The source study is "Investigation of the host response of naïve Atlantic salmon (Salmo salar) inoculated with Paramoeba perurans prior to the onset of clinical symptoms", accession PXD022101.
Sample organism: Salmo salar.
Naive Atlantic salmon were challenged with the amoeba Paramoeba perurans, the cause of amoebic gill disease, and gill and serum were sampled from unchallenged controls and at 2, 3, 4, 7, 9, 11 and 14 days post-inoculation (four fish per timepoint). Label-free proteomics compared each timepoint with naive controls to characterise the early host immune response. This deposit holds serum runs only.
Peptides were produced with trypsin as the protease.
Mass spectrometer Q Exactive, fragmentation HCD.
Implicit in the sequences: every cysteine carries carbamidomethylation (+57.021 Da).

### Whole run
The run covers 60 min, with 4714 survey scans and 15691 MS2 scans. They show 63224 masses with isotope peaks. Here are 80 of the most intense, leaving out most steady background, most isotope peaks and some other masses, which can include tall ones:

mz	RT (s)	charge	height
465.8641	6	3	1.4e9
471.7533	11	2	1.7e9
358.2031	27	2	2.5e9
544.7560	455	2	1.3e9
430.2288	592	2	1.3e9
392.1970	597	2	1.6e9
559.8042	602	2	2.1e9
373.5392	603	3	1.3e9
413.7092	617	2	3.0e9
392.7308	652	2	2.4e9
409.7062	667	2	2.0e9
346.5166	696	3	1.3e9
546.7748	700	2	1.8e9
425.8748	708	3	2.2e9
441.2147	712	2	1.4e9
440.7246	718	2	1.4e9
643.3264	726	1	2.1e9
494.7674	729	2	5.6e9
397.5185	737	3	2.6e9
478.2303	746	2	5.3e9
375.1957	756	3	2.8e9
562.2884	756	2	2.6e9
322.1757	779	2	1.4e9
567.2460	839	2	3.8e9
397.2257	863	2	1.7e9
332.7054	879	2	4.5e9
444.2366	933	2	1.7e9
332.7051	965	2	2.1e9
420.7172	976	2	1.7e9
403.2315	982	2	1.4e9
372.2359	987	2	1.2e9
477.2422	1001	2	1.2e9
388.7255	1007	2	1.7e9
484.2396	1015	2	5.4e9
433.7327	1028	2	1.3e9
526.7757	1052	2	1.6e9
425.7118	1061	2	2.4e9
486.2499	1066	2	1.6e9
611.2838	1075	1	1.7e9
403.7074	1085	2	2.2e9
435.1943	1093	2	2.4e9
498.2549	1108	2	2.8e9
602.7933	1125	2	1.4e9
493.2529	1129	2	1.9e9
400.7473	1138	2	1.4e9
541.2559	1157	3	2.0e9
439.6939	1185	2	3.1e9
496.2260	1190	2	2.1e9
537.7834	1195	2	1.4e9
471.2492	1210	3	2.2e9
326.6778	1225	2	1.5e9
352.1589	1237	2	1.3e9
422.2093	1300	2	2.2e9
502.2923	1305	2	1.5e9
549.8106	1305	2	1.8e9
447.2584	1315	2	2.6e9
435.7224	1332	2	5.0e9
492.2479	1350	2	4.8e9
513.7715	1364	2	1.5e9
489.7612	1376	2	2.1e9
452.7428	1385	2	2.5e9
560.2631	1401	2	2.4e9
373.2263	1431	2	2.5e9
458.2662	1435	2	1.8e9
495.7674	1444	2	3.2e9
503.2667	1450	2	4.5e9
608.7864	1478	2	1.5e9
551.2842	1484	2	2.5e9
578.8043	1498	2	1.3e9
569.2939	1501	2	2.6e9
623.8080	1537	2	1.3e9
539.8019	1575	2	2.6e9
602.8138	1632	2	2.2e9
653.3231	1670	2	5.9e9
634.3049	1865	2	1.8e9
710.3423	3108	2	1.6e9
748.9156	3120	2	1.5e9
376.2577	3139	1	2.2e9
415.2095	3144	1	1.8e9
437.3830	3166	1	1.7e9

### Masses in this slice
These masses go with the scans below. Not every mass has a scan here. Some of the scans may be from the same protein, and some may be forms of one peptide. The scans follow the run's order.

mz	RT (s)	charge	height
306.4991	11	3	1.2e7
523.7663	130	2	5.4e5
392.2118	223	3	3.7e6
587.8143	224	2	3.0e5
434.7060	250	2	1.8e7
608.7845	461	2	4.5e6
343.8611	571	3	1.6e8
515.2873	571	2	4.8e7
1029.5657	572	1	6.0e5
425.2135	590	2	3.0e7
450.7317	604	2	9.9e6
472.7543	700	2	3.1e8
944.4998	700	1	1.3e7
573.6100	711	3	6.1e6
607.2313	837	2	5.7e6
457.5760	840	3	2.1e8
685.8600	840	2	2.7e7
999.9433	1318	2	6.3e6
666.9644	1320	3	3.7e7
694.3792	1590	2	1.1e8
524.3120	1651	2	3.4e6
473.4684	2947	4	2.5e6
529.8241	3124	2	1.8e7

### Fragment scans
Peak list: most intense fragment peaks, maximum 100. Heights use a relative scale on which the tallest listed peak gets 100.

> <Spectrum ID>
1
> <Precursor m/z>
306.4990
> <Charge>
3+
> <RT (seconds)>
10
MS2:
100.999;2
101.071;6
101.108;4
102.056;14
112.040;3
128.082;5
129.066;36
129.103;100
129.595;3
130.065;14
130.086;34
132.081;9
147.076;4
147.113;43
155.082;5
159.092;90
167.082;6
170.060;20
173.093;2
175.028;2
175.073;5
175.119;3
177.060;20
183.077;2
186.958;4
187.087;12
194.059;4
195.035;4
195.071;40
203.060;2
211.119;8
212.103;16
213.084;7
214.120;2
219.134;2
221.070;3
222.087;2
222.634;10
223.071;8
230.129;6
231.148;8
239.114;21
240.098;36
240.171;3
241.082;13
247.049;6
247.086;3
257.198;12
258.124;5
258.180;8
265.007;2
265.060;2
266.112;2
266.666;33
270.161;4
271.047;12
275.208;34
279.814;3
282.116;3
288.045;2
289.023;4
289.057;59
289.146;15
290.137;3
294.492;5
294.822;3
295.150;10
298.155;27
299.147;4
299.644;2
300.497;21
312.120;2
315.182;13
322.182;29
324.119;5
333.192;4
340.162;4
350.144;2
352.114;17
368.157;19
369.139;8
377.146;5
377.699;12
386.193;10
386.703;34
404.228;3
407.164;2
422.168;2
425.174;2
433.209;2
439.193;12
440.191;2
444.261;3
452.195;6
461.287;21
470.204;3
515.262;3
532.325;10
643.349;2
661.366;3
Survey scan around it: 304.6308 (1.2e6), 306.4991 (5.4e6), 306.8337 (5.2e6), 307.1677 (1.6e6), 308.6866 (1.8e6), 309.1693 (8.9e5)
Peptide: QQEAWKK
ID confidence: high, 99%
Fragment assignments:
101.07: a1
101.11: Imm-K
102.06: Imm-E
129.10: y1-H2O
129.60: y2-NH3++
130.09: y1-NH3
147.11: y1
159.09: Imm-W
222.63: y3-NH3++
230.13: internal AW-CO
231.15: y3++
239.11: b2-H2O
240.10: b2-NH3
257.20: y2-H2O
258.12: internal AW
258.18: y2-NH3
266.67: y4++
275.21: y2
300.50: p-H2O+++
315.18: internal WK
322.18: y5-H2O++
368.16: b3-H2O
369.14: b3-NH3
386.19: b6++
386.70: y6-NH3++
439.19: b4-H2O
444.26: y3-NH3
461.29: y3
515.26: internal EAWK
532.33: y4
661.37: y5

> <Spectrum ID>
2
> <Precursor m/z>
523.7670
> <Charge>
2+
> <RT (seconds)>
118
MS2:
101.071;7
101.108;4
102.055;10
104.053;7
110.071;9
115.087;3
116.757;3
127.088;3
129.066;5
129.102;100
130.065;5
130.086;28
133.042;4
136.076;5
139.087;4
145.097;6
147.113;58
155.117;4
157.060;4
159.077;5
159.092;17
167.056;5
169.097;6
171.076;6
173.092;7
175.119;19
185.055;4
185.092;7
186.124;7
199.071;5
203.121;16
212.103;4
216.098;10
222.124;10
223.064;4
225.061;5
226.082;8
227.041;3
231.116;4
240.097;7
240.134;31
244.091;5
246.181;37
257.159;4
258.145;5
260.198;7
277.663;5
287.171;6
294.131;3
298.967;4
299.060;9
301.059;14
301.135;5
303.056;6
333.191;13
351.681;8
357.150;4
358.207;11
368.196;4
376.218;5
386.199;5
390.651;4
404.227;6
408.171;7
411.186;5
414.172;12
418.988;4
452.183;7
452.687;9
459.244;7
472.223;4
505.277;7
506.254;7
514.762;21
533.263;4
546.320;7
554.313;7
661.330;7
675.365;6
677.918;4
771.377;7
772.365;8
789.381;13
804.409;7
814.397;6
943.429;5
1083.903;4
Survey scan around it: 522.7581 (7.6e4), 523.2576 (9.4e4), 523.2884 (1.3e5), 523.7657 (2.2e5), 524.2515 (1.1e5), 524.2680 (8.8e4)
Peptide: EKQQEAWK
ID confidence: high, 99%
Fragment assignments:
101.07: Imm-Q
101.11: Imm-K
102.06: a1
129.10: y1-H2O
130.09: y1-NH3
147.11: y1
159.09: Imm-W
240.13: b2-H2O
258.15: b2
333.19: y2
358.21: a3
368.20: b3-H2O
386.20: b3
404.23: y3
459.24: y7++
514.76: p-H2O++
533.26: y4
661.33: y5
771.38: y6-H2O
772.37: y6-NH3
789.38: y6

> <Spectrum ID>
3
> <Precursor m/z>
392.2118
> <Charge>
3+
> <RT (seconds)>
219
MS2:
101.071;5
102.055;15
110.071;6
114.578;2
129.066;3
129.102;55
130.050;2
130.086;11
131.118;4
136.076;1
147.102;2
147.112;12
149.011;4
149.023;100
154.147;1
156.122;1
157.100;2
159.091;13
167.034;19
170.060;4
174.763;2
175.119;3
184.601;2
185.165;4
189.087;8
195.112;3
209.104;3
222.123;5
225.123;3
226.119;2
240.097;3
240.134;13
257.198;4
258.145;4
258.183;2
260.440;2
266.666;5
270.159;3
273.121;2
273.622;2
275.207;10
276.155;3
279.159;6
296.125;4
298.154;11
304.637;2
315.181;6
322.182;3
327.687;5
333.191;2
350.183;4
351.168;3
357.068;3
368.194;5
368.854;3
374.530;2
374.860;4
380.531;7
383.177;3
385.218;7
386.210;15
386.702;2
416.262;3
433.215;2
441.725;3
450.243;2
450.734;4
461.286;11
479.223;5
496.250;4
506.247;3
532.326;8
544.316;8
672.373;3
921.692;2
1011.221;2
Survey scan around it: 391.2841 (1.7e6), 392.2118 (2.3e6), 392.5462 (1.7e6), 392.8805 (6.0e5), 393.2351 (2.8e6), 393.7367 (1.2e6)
Compared with scan 2, the neutral mass is about 128.09 Da heavier. Shared peaks include scan 2's b2 and y1. Shifted by that mass: that scan's y2 to 461.29 (y3 here), y3 to 532.33 (y4 here).
Peptide: EKQQEAWKK
ID confidence: high, 99%
Fragment assignments:
101.07: Imm-Q
102.06: a1
129.10: y1-H2O
130.09: y1-NH3
147.11: y1
159.09: Imm-W
184.60: b3-H2O++
240.13: b2-H2O
257.20: y2-H2O
258.15: b2
258.18: y2-NH3
266.67: y4++
275.21: y2
322.18: y5-H2O++
368.19: b3-H2O
385.22: internal KQQ
386.70: y6-NH3++
450.24: y7-H2O++
450.73: y7-NH3++
461.29: y3
496.25: b4-H2O
506.25: b8-NH3++
532.33: y4

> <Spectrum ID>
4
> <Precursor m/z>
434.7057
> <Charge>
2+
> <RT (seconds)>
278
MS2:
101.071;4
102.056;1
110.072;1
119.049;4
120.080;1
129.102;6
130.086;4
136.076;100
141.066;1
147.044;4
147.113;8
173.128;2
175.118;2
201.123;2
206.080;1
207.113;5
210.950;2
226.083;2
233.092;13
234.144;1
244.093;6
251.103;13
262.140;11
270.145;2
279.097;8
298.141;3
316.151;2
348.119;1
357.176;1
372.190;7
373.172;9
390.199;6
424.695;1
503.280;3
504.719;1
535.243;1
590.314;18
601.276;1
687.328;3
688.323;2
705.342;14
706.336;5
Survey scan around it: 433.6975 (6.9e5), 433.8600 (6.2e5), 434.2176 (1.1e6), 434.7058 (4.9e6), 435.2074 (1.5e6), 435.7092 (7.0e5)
Peptide: YDSLQDK
ID confidence: high, 99%
Fragment assignments:
101.07: Imm-Q
129.10: y1-H2O
130.09: y1-NH3
136.08: Imm-Y
147.11: y1
173.13: internal SL-CO
201.12: internal SL
244.09: internal QD
251.10: a2
262.14: y2
279.10: b2
298.14: internal DSL-H2O
316.15: internal DSL
348.12: b3-H2O
357.18: internal LQD
372.19: y3-H2O
373.17: y3-NH3
390.20: y3
503.28: y4
590.31: y5
687.33: y6-H2O
705.34: y6

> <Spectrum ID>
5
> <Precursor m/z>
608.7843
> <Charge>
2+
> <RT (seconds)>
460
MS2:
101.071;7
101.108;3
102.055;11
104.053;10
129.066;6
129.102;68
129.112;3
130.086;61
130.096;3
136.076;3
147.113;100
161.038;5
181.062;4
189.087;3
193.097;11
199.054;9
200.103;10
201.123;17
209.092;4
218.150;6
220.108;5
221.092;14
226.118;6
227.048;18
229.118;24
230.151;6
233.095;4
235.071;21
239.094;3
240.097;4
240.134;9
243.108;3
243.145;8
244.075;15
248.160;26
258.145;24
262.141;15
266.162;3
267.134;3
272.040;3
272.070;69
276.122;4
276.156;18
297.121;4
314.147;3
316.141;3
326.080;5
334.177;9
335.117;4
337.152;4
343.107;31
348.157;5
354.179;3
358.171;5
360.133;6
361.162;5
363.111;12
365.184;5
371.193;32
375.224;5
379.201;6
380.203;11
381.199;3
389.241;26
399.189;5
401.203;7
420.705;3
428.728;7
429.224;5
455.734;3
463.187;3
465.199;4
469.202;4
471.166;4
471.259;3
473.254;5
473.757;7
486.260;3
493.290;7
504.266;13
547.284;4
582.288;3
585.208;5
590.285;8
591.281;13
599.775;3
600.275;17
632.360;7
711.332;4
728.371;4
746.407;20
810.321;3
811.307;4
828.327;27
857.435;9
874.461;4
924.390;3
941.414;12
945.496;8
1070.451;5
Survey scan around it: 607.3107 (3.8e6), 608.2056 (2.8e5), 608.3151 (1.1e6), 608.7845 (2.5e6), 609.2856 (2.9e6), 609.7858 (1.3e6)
Peptide: CQ[Ammonia-loss]AQNKDLEK
ID confidence: fairly high, 90%
Fragment assignments:
101.07: Imm-Q
101.11: Imm-K
102.06: Imm-E
129.10: y1-H2O
130.09: y1-NH3
147.11: y1
200.10: internal AQ
201.12: internal DL-CO
229.12: internal DL
243.11: internal QN
243.15: internal NK
244.08: a2
258.15: y2-H2O
272.07: b2
276.16: y2
314.15: internal AQN
326.08: b3-NH3
343.11: b3
358.17: internal NKD
389.24: y3
428.73: y7-H2O++
429.22: y7-NH3++
471.17: b4
471.26: internal NKDL
473.25: y8++
486.26: y4-H2O
504.27: y4
585.21: b5
599.78: p-H2O++
600.28: p-NH3++
632.36: y5
746.41: y6
810.32: b7-H2O
811.31: b7-NH3
828.33: b7
857.44: y7-NH3
874.46: y7
924.39: b8-NH3
941.41: b8
945.50: y8
1070.45: b9

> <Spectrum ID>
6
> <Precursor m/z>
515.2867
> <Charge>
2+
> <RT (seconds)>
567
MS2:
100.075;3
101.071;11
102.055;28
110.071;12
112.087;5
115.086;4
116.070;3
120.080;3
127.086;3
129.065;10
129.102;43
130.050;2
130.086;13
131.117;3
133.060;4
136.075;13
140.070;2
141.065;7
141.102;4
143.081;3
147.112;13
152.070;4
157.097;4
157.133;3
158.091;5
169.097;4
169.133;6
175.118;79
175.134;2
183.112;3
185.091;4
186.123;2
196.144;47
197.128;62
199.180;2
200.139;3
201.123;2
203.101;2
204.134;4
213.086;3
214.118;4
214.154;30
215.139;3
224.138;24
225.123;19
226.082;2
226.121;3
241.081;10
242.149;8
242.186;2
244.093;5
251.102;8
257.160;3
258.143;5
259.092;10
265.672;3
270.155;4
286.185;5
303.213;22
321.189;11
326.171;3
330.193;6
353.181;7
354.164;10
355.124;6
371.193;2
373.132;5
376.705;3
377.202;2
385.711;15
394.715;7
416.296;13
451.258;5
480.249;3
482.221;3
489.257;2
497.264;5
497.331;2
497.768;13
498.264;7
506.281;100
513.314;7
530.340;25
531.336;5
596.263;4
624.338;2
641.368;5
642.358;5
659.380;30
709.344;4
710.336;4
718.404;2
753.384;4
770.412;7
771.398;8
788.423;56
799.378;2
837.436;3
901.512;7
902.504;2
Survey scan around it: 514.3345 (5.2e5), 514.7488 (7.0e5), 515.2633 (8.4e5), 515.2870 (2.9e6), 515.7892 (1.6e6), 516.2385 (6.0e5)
Peptide: QLEENIKR
ID confidence: high, 99%
Fragment assignments:
101.07: a1
102.06: Imm-E
112.09: Imm-R-NH3
158.09: y1-NH3
175.12: y1
214.15: a2
224.14: b2-H2O
225.12: b2-NH3
226.08: internal EN-H2O
241.08: internal EE-H2O
242.15: b2
242.19: internal IK
244.09: internal EN
257.16: y4-NH3++
259.09: internal EE
265.67: y4++
286.19: y2-NH3
303.21: y2
321.19: y5-H2O++
330.19: y5++
353.18: b3-H2O
354.16: b3-NH3
355.12: internal EEN-H2O
371.19: b3
373.13: internal EEN
385.71: y6-H2O++
394.72: y6++
416.30: y3
451.26: y7++
482.22: b4-H2O
506.28: p-H2O++
513.31: y4-NH3
530.34: y4
596.26: b5-H2O
641.37: y5-H2O
642.36: y5-NH3
659.38: y5
709.34: b6-H2O
710.34: b6-NH3
770.41: y6-H2O
771.40: y6-NH3
788.42: y6
837.44: b7-H2O
901.51: y7

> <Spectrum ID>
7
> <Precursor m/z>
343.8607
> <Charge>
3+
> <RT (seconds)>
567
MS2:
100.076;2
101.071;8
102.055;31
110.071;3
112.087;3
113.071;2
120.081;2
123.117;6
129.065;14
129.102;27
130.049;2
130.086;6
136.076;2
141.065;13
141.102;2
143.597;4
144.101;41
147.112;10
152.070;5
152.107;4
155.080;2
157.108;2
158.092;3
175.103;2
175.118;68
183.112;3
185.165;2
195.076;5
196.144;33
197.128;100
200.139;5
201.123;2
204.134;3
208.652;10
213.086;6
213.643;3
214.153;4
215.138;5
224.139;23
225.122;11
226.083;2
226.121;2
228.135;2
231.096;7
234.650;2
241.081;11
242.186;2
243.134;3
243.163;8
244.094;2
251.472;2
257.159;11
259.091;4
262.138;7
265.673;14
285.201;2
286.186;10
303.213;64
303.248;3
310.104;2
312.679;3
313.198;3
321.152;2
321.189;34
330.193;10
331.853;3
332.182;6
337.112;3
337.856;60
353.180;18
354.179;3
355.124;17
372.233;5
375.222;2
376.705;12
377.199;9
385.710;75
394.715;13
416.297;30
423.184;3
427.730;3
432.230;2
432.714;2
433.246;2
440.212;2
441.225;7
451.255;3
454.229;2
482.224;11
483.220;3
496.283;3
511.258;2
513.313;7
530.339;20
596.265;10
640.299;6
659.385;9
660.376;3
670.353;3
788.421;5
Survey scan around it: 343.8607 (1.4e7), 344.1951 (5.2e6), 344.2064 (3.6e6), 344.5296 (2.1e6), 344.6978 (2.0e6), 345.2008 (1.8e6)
Same neutral mass as scan 6, at another charge and at about the same time. The peaks in common include scan 6's y3, y4, y4++, y5, y5++, y6, y6++ and y7++.
Peptide: QLEENIKR
ID confidence: high, 99%
Fragment assignments:
101.07: a1
102.06: Imm-E
112.09: Imm-R-NH3
143.60: y2-NH3++
157.11: y1-H2O
158.09: y1-NH3
175.12: y1
200.14: y3-NH3++
208.65: y3++
214.15: a2
215.14: internal LE-CO
224.14: b2-H2O
225.12: b2-NH3
226.08: internal EN-H2O
228.14: internal NI
231.10: internal EE-CO
241.08: internal EE-H2O
242.19: internal IK
243.13: internal LE
244.09: internal EN
257.16: y4-NH3++
259.09: internal EE
265.67: y4++
285.20: y2-H2O
286.19: y2-NH3
303.21: y2
321.19: y5-H2O++
330.19: y5++
337.86: p-H2O+++
353.18: b3-H2O
385.71: y6-H2O++
394.72: y6++
416.30: y3
451.26: y7++
482.22: b4-H2O
513.31: y4-NH3
530.34: y4
596.27: b5-H2O
659.39: y5
788.42: y6

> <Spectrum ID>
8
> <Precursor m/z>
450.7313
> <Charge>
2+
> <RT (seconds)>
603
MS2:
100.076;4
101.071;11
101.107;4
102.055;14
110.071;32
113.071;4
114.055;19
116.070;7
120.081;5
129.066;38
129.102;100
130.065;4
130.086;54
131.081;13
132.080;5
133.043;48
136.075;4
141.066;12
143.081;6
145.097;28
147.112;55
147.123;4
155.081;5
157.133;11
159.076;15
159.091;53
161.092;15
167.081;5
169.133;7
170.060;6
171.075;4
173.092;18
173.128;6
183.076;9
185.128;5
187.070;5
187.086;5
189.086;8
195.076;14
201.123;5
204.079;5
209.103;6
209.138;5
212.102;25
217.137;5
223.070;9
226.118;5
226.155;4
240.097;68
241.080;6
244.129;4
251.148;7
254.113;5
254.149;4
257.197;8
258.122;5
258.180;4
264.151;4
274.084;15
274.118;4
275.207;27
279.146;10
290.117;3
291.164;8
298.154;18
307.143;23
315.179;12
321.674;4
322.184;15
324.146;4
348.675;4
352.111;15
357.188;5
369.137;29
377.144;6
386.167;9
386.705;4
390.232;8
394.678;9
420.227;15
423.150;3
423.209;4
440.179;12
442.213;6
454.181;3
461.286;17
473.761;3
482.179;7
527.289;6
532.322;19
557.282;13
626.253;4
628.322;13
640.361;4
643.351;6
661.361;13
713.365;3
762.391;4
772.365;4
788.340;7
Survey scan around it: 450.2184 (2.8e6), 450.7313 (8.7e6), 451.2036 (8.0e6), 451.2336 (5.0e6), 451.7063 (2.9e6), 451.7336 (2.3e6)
Against scan 1, this peptide measures about 17.03 Da lighter. Shared peaks include that scan's y1, y2, y3, y4 and y5.
Peptide: [Gln->pyro-Glu]-QQEAWKK
ID confidence: high, 99%
Fragment assignments:
101.07: Imm-Q
101.11: Imm-K
102.06: Imm-E
129.10: y1-H2O
130.09: y1-NH3
147.11: y1
159.09: Imm-W
212.10: a2
223.07: b2-NH3
240.10: b2
257.20: y2-H2O
258.18: y2-NH3
275.21: y2
322.18: y5-H2O++
352.11: b3-NH3
369.14: b3
386.71: y6-NH3++
423.15: b4-NH3
440.18: b4
442.21: p-NH3++
461.29: y3
532.32: y4
626.25: b5
643.35: y5-H2O
661.36: y5

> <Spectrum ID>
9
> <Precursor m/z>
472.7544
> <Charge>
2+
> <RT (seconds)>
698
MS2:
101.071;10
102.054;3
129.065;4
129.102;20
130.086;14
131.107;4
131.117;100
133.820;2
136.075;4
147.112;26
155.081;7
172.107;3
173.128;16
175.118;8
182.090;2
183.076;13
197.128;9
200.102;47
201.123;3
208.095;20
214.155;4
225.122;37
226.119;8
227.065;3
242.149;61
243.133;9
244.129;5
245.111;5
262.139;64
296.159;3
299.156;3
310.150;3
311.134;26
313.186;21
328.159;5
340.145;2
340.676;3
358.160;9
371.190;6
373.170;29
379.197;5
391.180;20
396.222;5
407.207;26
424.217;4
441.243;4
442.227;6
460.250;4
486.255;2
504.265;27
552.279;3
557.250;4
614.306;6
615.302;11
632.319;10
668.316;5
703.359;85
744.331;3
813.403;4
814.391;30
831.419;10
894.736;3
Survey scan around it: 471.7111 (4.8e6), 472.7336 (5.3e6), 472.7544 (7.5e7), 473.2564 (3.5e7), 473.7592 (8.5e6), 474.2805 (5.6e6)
Peptide: LQAQLEDK
ID confidence: high, 99%
Fragment assignments:
101.07: Imm-Q
102.05: Imm-E
129.10: y1-H2O
130.09: y1-NH3
147.11: y1
172.11: internal QA-CO
200.10: internal QA
214.16: a2
225.12: b2-NH3
242.15: b2
243.13: internal LE
244.13: y2-H2O
245.11: y2-NH3
262.14: y2
296.16: b3-NH3
313.19: b3
328.16: internal QAQ
358.16: internal LED
371.19: internal QLE
373.17: y3-H2O
391.18: y3
407.21: y7-H2O++
424.22: b4-NH3
441.24: b4
442.23: internal AQLE
486.26: y4-H2O
504.27: y4
614.31: y5-H2O
615.30: y5-NH3
632.32: y5
703.36: y6
813.40: y7-H2O
814.39: y7-NH3
831.42: y7

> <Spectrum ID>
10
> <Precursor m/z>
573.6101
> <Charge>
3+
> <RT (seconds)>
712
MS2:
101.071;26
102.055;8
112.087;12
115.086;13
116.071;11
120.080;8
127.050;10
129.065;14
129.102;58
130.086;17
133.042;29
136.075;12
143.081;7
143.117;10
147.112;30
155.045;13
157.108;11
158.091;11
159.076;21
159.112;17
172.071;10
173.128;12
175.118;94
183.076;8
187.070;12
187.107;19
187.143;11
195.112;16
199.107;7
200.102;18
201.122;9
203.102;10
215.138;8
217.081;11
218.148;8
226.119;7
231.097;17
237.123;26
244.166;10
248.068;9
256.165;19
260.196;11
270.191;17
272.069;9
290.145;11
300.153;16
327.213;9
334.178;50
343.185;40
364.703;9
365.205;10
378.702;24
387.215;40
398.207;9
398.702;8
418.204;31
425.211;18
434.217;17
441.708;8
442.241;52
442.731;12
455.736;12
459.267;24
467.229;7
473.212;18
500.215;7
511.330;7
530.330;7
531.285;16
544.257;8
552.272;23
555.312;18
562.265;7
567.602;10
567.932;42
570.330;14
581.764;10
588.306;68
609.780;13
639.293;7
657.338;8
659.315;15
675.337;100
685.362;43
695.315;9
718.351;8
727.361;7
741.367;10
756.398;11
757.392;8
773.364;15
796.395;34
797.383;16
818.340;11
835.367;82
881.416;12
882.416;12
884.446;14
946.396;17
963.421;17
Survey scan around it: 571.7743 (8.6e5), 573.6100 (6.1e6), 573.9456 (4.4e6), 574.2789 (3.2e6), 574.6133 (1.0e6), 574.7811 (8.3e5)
Peptide: RLGDKDAQCSGLQDR
ID confidence: high, 99%
Fragment assignments:
101.07: Imm-Q
112.09: Imm-R-NH3
133.04: Imm-C(cam)
157.11: y1-H2O
158.09: y1-NH3
159.08: internal DA-CO
175.12: y1
187.07: internal DA
200.10: internal AQ
248.07: internal CS
270.19: b2
290.15: y2
327.21: b3
334.18: b6-H2O++
343.19: b6++
378.70: b7++
418.20: y3
425.21: b4-NH3
434.22: b8-NH3++
442.24: b4
442.73: b8++
473.21: y8-H2O++
531.29: y4
567.60: p-H2O+++
567.93: p-NH3+++
570.33: b5
588.31: y5
639.29: y11++
657.34: y6-H2O
675.34: y6
685.36: b6
756.40: b7
818.34: y7-NH3
835.37: y7
884.45: b8
946.40: y8-NH3
963.42: y8

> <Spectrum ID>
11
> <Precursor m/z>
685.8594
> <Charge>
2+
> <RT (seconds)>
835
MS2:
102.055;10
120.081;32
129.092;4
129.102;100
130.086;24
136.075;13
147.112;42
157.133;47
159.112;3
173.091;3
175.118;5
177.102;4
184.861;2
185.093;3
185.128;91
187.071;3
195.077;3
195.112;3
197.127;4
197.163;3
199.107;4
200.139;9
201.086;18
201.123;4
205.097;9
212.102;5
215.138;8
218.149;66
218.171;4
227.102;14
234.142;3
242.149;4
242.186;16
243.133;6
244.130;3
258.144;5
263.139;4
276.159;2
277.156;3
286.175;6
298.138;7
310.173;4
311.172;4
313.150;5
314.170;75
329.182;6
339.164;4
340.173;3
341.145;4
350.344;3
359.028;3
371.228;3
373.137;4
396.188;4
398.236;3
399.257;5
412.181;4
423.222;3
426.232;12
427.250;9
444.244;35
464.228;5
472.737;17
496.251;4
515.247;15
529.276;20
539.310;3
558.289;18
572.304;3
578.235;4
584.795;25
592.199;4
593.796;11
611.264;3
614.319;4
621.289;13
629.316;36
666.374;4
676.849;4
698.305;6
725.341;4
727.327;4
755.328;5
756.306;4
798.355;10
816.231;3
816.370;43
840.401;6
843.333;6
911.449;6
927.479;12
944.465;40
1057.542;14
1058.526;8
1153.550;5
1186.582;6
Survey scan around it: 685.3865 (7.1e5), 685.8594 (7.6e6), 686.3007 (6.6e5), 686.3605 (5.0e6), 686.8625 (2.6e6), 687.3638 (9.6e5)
Peptide: IAELKEENPEAK
ID confidence: high, 99%
Fragment assignments:
102.06: Imm-E
129.10: y1-H2O
130.09: y1-NH3
147.11: y1
157.13: a2
173.09: internal AE-CO
185.13: b2
199.11: internal PE-CO
200.14: y2-H2O
201.09: internal AE
201.12: y2-NH3
212.10: internal NP
215.14: internal EL-CO
218.15: y2
227.10: internal PE
242.19: internal LK
243.13: internal EL
258.14: internal KE
286.18: a3
298.14: internal PEA
314.17: b3
329.18: y3-H2O
341.15: internal ENP
371.23: internal ELK
373.14: internal EEN
399.26: a4
412.18: internal NPEA
426.23: y4-H2O
427.25: b4
444.24: y4
464.23: y8-NH3++
472.74: y8++
529.28: y9++
558.29: y5
584.80: y10-H2O++
593.80: y10++
629.32: y11++
666.37: b6-H2O
676.85: p-H2O++
798.36: y7-H2O
816.37: y7
927.48: b8
944.47: y8
1057.54: y9
1186.58: y10

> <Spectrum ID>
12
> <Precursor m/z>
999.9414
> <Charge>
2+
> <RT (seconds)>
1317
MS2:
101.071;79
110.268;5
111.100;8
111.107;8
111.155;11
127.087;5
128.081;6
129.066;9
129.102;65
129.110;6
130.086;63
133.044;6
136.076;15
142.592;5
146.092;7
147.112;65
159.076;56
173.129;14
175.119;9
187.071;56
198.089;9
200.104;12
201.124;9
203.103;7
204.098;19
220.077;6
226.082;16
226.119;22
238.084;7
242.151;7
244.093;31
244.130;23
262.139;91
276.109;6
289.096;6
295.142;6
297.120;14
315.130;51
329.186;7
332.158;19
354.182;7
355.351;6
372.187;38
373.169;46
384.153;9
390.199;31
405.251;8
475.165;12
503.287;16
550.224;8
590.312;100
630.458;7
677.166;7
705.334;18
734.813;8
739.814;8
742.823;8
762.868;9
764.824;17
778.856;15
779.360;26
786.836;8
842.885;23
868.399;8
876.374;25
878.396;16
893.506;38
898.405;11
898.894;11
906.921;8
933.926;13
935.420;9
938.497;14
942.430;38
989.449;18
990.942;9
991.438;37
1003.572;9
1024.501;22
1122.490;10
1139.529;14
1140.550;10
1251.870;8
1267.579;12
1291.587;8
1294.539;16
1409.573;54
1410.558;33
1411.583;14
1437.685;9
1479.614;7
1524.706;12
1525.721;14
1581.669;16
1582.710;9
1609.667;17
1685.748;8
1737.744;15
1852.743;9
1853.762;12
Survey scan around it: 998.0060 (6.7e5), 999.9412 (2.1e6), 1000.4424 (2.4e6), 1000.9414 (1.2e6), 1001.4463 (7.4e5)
Relative to scan 4, the neutral mass is about 1130.47 Da heavier. The peaks in common include scan 4's y1, y2, y3, y4, y5 and y6. Moved by the same mass: that scan's b2 to 1409.57 (b12 here).
Peptide: DAQCSGLQDRYDSLQDK
ID confidence: high, 99%
Fragment assignments:
101.07: Imm-Q
129.10: y1-H2O
130.09: y1-NH3
133.04: Imm-C(cam)
136.08: Imm-Y
147.11: y1
159.08: a2
173.13: internal SL-CO
187.07: b2
200.10: internal AQ
201.12: internal SL
242.15: internal LQ
244.09: internal QD
244.13: y2-H2O
262.14: y2
289.10: internal QC
297.12: b3-H2O
315.13: b3
372.19: y3-H2O
373.17: y3-NH3
390.20: y3
475.17: b4
503.29: y4
550.22: internal DRYD
590.31: y5
705.33: y6
739.81: b13-H2O++
762.87: y13++
842.89: y14++
868.40: y7
898.41: y15-NH3++
906.92: y15++
933.93: y16-NH3++
942.43: y16++
990.94: p-H2O++
991.44: p-NH3++
1024.50: y8
1122.49: y9-NH3
1139.53: y9
1267.58: y10
1294.54: b11
1409.57: b12
1437.69: y12
1524.71: y13
1525.72: y13 13C
1609.67: b14
1737.74: b15
1852.74: b16

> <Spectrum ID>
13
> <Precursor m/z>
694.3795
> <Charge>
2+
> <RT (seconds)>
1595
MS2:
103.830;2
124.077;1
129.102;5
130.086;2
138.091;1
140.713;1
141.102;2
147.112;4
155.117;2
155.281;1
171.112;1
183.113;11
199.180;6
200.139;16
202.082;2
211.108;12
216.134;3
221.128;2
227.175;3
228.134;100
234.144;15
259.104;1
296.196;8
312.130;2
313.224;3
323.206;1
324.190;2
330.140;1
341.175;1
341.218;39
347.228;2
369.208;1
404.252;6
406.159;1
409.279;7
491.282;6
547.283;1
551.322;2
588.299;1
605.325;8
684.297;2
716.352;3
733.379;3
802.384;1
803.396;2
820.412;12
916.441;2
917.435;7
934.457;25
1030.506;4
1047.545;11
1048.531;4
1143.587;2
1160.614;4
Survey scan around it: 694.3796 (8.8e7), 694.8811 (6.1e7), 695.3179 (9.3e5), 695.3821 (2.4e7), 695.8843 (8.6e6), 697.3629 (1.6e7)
Peptide: INLLNSQNSGISK
ID confidence: high, 99%
Fragment assignments:
129.10: y1-H2O
130.09: y1-NH3
147.11: y1
171.11: internal GI
199.18: internal LL-CO
200.14: a2
202.08: internal NS
211.11: b2-NH3
216.13: y2-H2O
227.18: internal LL
228.13: b2
234.14: y2
259.10: internal NSG
312.13: internal NSQ-H2O
313.22: a3
323.21: b3-H2O
324.19: b3-NH3
330.14: internal NSQ
341.22: b3
347.23: y3
404.25: y4
491.28: y5
551.32: b5-NH3
588.30: y6-NH3
605.33: y6
716.35: y7-NH3
733.38: y7
820.41: y8
916.44: y9-H2O
917.44: y9-NH3
934.46: y9
1030.51: y10-NH3
1047.55: y10
1160.61: y11

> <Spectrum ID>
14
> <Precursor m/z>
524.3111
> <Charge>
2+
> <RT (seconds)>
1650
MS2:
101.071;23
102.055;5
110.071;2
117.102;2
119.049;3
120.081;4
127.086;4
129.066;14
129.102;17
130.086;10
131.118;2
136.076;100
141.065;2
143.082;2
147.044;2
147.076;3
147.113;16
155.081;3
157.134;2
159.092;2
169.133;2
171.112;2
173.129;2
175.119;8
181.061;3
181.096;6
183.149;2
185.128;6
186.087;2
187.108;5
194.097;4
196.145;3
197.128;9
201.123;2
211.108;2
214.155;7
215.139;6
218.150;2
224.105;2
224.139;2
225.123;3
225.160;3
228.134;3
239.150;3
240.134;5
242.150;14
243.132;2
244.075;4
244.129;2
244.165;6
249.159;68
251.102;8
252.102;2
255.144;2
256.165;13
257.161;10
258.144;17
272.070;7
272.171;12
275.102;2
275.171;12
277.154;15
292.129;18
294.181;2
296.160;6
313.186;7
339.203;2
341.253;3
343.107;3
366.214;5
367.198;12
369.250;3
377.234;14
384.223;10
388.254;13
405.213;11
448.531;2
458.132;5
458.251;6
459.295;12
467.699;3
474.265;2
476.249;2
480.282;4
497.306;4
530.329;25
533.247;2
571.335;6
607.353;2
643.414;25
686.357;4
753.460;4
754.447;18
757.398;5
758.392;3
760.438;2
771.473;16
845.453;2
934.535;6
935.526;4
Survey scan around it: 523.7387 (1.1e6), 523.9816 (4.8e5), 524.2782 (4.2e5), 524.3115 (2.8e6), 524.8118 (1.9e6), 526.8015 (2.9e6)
Peptide: IYQIAALQK
ID confidence: high, 99%
Fragment assignments:
101.07: Imm-Q
129.10: y1-H2O
130.09: y1-NH3
136.08: Imm-Y
143.08: internal AA
147.11: y1
157.13: internal IA-CO
185.13: internal IA
214.16: internal QI-CO
242.15: internal QI
249.16: a2
256.17: internal IAA
257.16: y2-H2O
258.14: y2-NH3
275.17: y2
277.15: b2
292.13: internal YQ
313.19: internal QIA
369.25: internal IAAL
384.22: internal QIAA
388.25: y3
405.21: b3
459.30: y4
476.25: internal YQIA
530.33: y5
643.41: y6
754.45: y7-NH3
771.47: y7
934.54: y8

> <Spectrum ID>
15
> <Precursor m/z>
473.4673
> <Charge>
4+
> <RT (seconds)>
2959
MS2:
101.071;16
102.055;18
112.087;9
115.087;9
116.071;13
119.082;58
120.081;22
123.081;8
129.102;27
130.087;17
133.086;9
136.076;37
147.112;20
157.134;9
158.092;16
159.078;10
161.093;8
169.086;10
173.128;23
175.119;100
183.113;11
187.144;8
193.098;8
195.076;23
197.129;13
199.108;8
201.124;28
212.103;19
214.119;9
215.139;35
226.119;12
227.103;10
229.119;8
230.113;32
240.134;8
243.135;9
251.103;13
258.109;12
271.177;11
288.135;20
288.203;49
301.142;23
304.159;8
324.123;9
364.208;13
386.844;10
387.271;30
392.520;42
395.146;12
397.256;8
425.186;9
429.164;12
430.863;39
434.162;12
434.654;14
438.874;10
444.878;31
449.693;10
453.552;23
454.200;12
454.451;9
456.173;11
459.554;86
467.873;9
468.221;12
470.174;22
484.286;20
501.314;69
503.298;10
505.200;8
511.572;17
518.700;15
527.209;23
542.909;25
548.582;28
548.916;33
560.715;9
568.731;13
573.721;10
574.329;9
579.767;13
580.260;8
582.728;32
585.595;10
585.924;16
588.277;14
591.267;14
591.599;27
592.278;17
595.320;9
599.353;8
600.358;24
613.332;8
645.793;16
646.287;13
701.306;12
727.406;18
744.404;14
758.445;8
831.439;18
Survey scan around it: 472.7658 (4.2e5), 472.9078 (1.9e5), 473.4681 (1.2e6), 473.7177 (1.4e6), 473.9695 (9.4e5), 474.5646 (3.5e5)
Peptide: TQELEDNAPQPENVLR and a calcium ion in place of two protons (+37.947 Da), position not fixed by the fragments
ID confidence: low, 40%
Fragment assignments:
101.07: Imm-Q
102.06: Imm-E
112.09: Imm-R-NH3
158.09: y1-NH3
175.12: y1
212.10: b2-H2O
230.11: b2
271.18: y2-NH3
288.20: y2
364.21: y6++
387.27: y3
484.29: y4-NH3
501.31: y4
613.33: y5-NH3
645.79: y11++
701.31: y12-H2O++
727.41: y6

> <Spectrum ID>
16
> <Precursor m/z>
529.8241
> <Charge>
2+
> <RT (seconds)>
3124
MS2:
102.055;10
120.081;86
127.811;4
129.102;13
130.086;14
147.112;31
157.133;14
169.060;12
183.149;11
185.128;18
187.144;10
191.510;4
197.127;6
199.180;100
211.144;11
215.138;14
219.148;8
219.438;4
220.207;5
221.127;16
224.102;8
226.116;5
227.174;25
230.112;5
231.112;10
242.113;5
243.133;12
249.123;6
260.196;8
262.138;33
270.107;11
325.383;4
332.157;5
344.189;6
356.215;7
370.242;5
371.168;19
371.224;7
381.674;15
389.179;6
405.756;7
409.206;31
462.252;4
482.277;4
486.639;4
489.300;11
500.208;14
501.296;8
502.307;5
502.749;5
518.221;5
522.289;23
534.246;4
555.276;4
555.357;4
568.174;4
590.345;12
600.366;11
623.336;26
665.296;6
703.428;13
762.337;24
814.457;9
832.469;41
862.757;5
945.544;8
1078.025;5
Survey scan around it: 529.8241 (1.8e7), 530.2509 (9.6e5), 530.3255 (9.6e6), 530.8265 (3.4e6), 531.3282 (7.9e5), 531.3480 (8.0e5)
Peptide: IIELTTQLK
ID confidence: high, 99%
Fragment assignments:
102.06: Imm-E
129.10: y1-H2O
130.09: y1-NH3
147.11: y1
199.18: a2
227.17: b2
260.20: y2
356.22: b3
370.24: y3-H2O
371.22: y3-NH3
489.30: y4
590.35: y5
703.43: y6
814.46: y7-H2O
832.47: y7
945.54: y8

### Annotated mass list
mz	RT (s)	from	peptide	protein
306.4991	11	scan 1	QQEAWKK	Leucine-rich repeat-containing protein DDB_G0290503 isoform X1 (A0ABM3CUI0)
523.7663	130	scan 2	EKQQEAWK	Leucine-rich repeat-containing protein DDB_G0290503 isoform X1 (A0ABM3CUI0)
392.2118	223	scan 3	EKQQEAWKK	Leucine-rich repeat-containing protein DDB_G0290503 isoform X1 (A0ABM3CUI0)
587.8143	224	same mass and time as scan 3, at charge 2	EKQQEAWKK	Leucine-rich repeat-containing protein DDB_G0290503 isoform X1 (A0ABM3CUI0)
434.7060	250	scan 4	YDSLQDK	Leucine-rich repeat-containing protein DDB_G0290503 isoform X1 (A0ABM3CUI0)
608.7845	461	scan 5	CQ[Ammonia-loss]AQNKDLEK	Leucine-rich repeat-containing protein DDB_G0290503 isoform X1 (A0ABM3CUI0)
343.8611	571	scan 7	QLEENIKR	Leucine-rich repeat-containing protein DDB_G0290503 isoform X1 (A0ABM3CUI0)
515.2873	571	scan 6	QLEENIKR	Leucine-rich repeat-containing protein DDB_G0290503 isoform X1 (A0ABM3CUI0)
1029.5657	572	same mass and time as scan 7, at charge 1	QLEENIKR	Leucine-rich repeat-containing protein DDB_G0290503 isoform X1 (A0ABM3CUI0)
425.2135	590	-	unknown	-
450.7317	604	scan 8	[Gln->pyro-Glu]-QQEAWKK	Leucine-rich repeat-containing protein DDB_G0290503 isoform X1 (A0ABM3CUI0)
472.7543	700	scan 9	LQAQLEDK	Leucine-rich repeat-containing protein DDB_G0290503 isoform X1 (A0ABM3CUI0)
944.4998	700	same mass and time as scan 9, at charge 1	LQAQLEDK	Leucine-rich repeat-containing protein DDB_G0290503 isoform X1 (A0ABM3CUI0)
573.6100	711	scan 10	RLGDKDAQCSGLQDR	Leucine-rich repeat-containing protein DDB_G0290503 isoform X1 (A0ABM3CUI0)
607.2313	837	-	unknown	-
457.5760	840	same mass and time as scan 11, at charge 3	IAELKEENPEAK	Leucine-rich repeat-containing protein DDB_G0290503 isoform X1 (A0ABM3CUI0)
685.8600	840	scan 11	IAELKEENPEAK	Leucine-rich repeat-containing protein DDB_G0290503 isoform X1 (A0ABM3CUI0)
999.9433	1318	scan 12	DAQCSGLQDRYDSLQDK	Leucine-rich repeat-containing protein DDB_G0290503 isoform X1 (A0ABM3CUI0)
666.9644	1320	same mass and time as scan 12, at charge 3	DAQCSGLQDRYDSLQDK	Leucine-rich repeat-containing protein DDB_G0290503 isoform X1 (A0ABM3CUI0)
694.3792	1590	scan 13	INLLNSQNSGISK	Leucine-rich repeat-containing protein DDB_G0290503 isoform X1 (A0ABM3CUI0)
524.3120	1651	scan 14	IYQIAALQK	Leucine-rich repeat-containing protein DDB_G0290503 isoform X1 (A0ABM3CUI0)
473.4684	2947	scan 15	TQELEDNAPQPENVLR with a calcium ion in place of two protons (+37.947 Da) (unlocalised) (only a guess)	Leucine-rich repeat-containing protein DDB_G0290503 isoform X1 (A0ABM3CUI0), if the peptide is right
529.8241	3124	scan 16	IIELTTQLK	Leucine-rich repeat-containing protein DDB_G0290503 isoform X1 (A0ABM3CUI0)

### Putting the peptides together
- Scans 1, 2, 3, 4, 5, 6, 7, 8, 9, 10, 11, 12, 13, 14 and 16: 13 peptides of Leucine-rich repeat-containing protein DDB_G0290503 isoform X1 (LOC106569441, A0ABM3CUI0). These scans cover residues 141-148, 371-379, 473-485, 567-575, 664-684, 689-696 and 753-784 of its 2322 residues. Scan 15 may belong here too.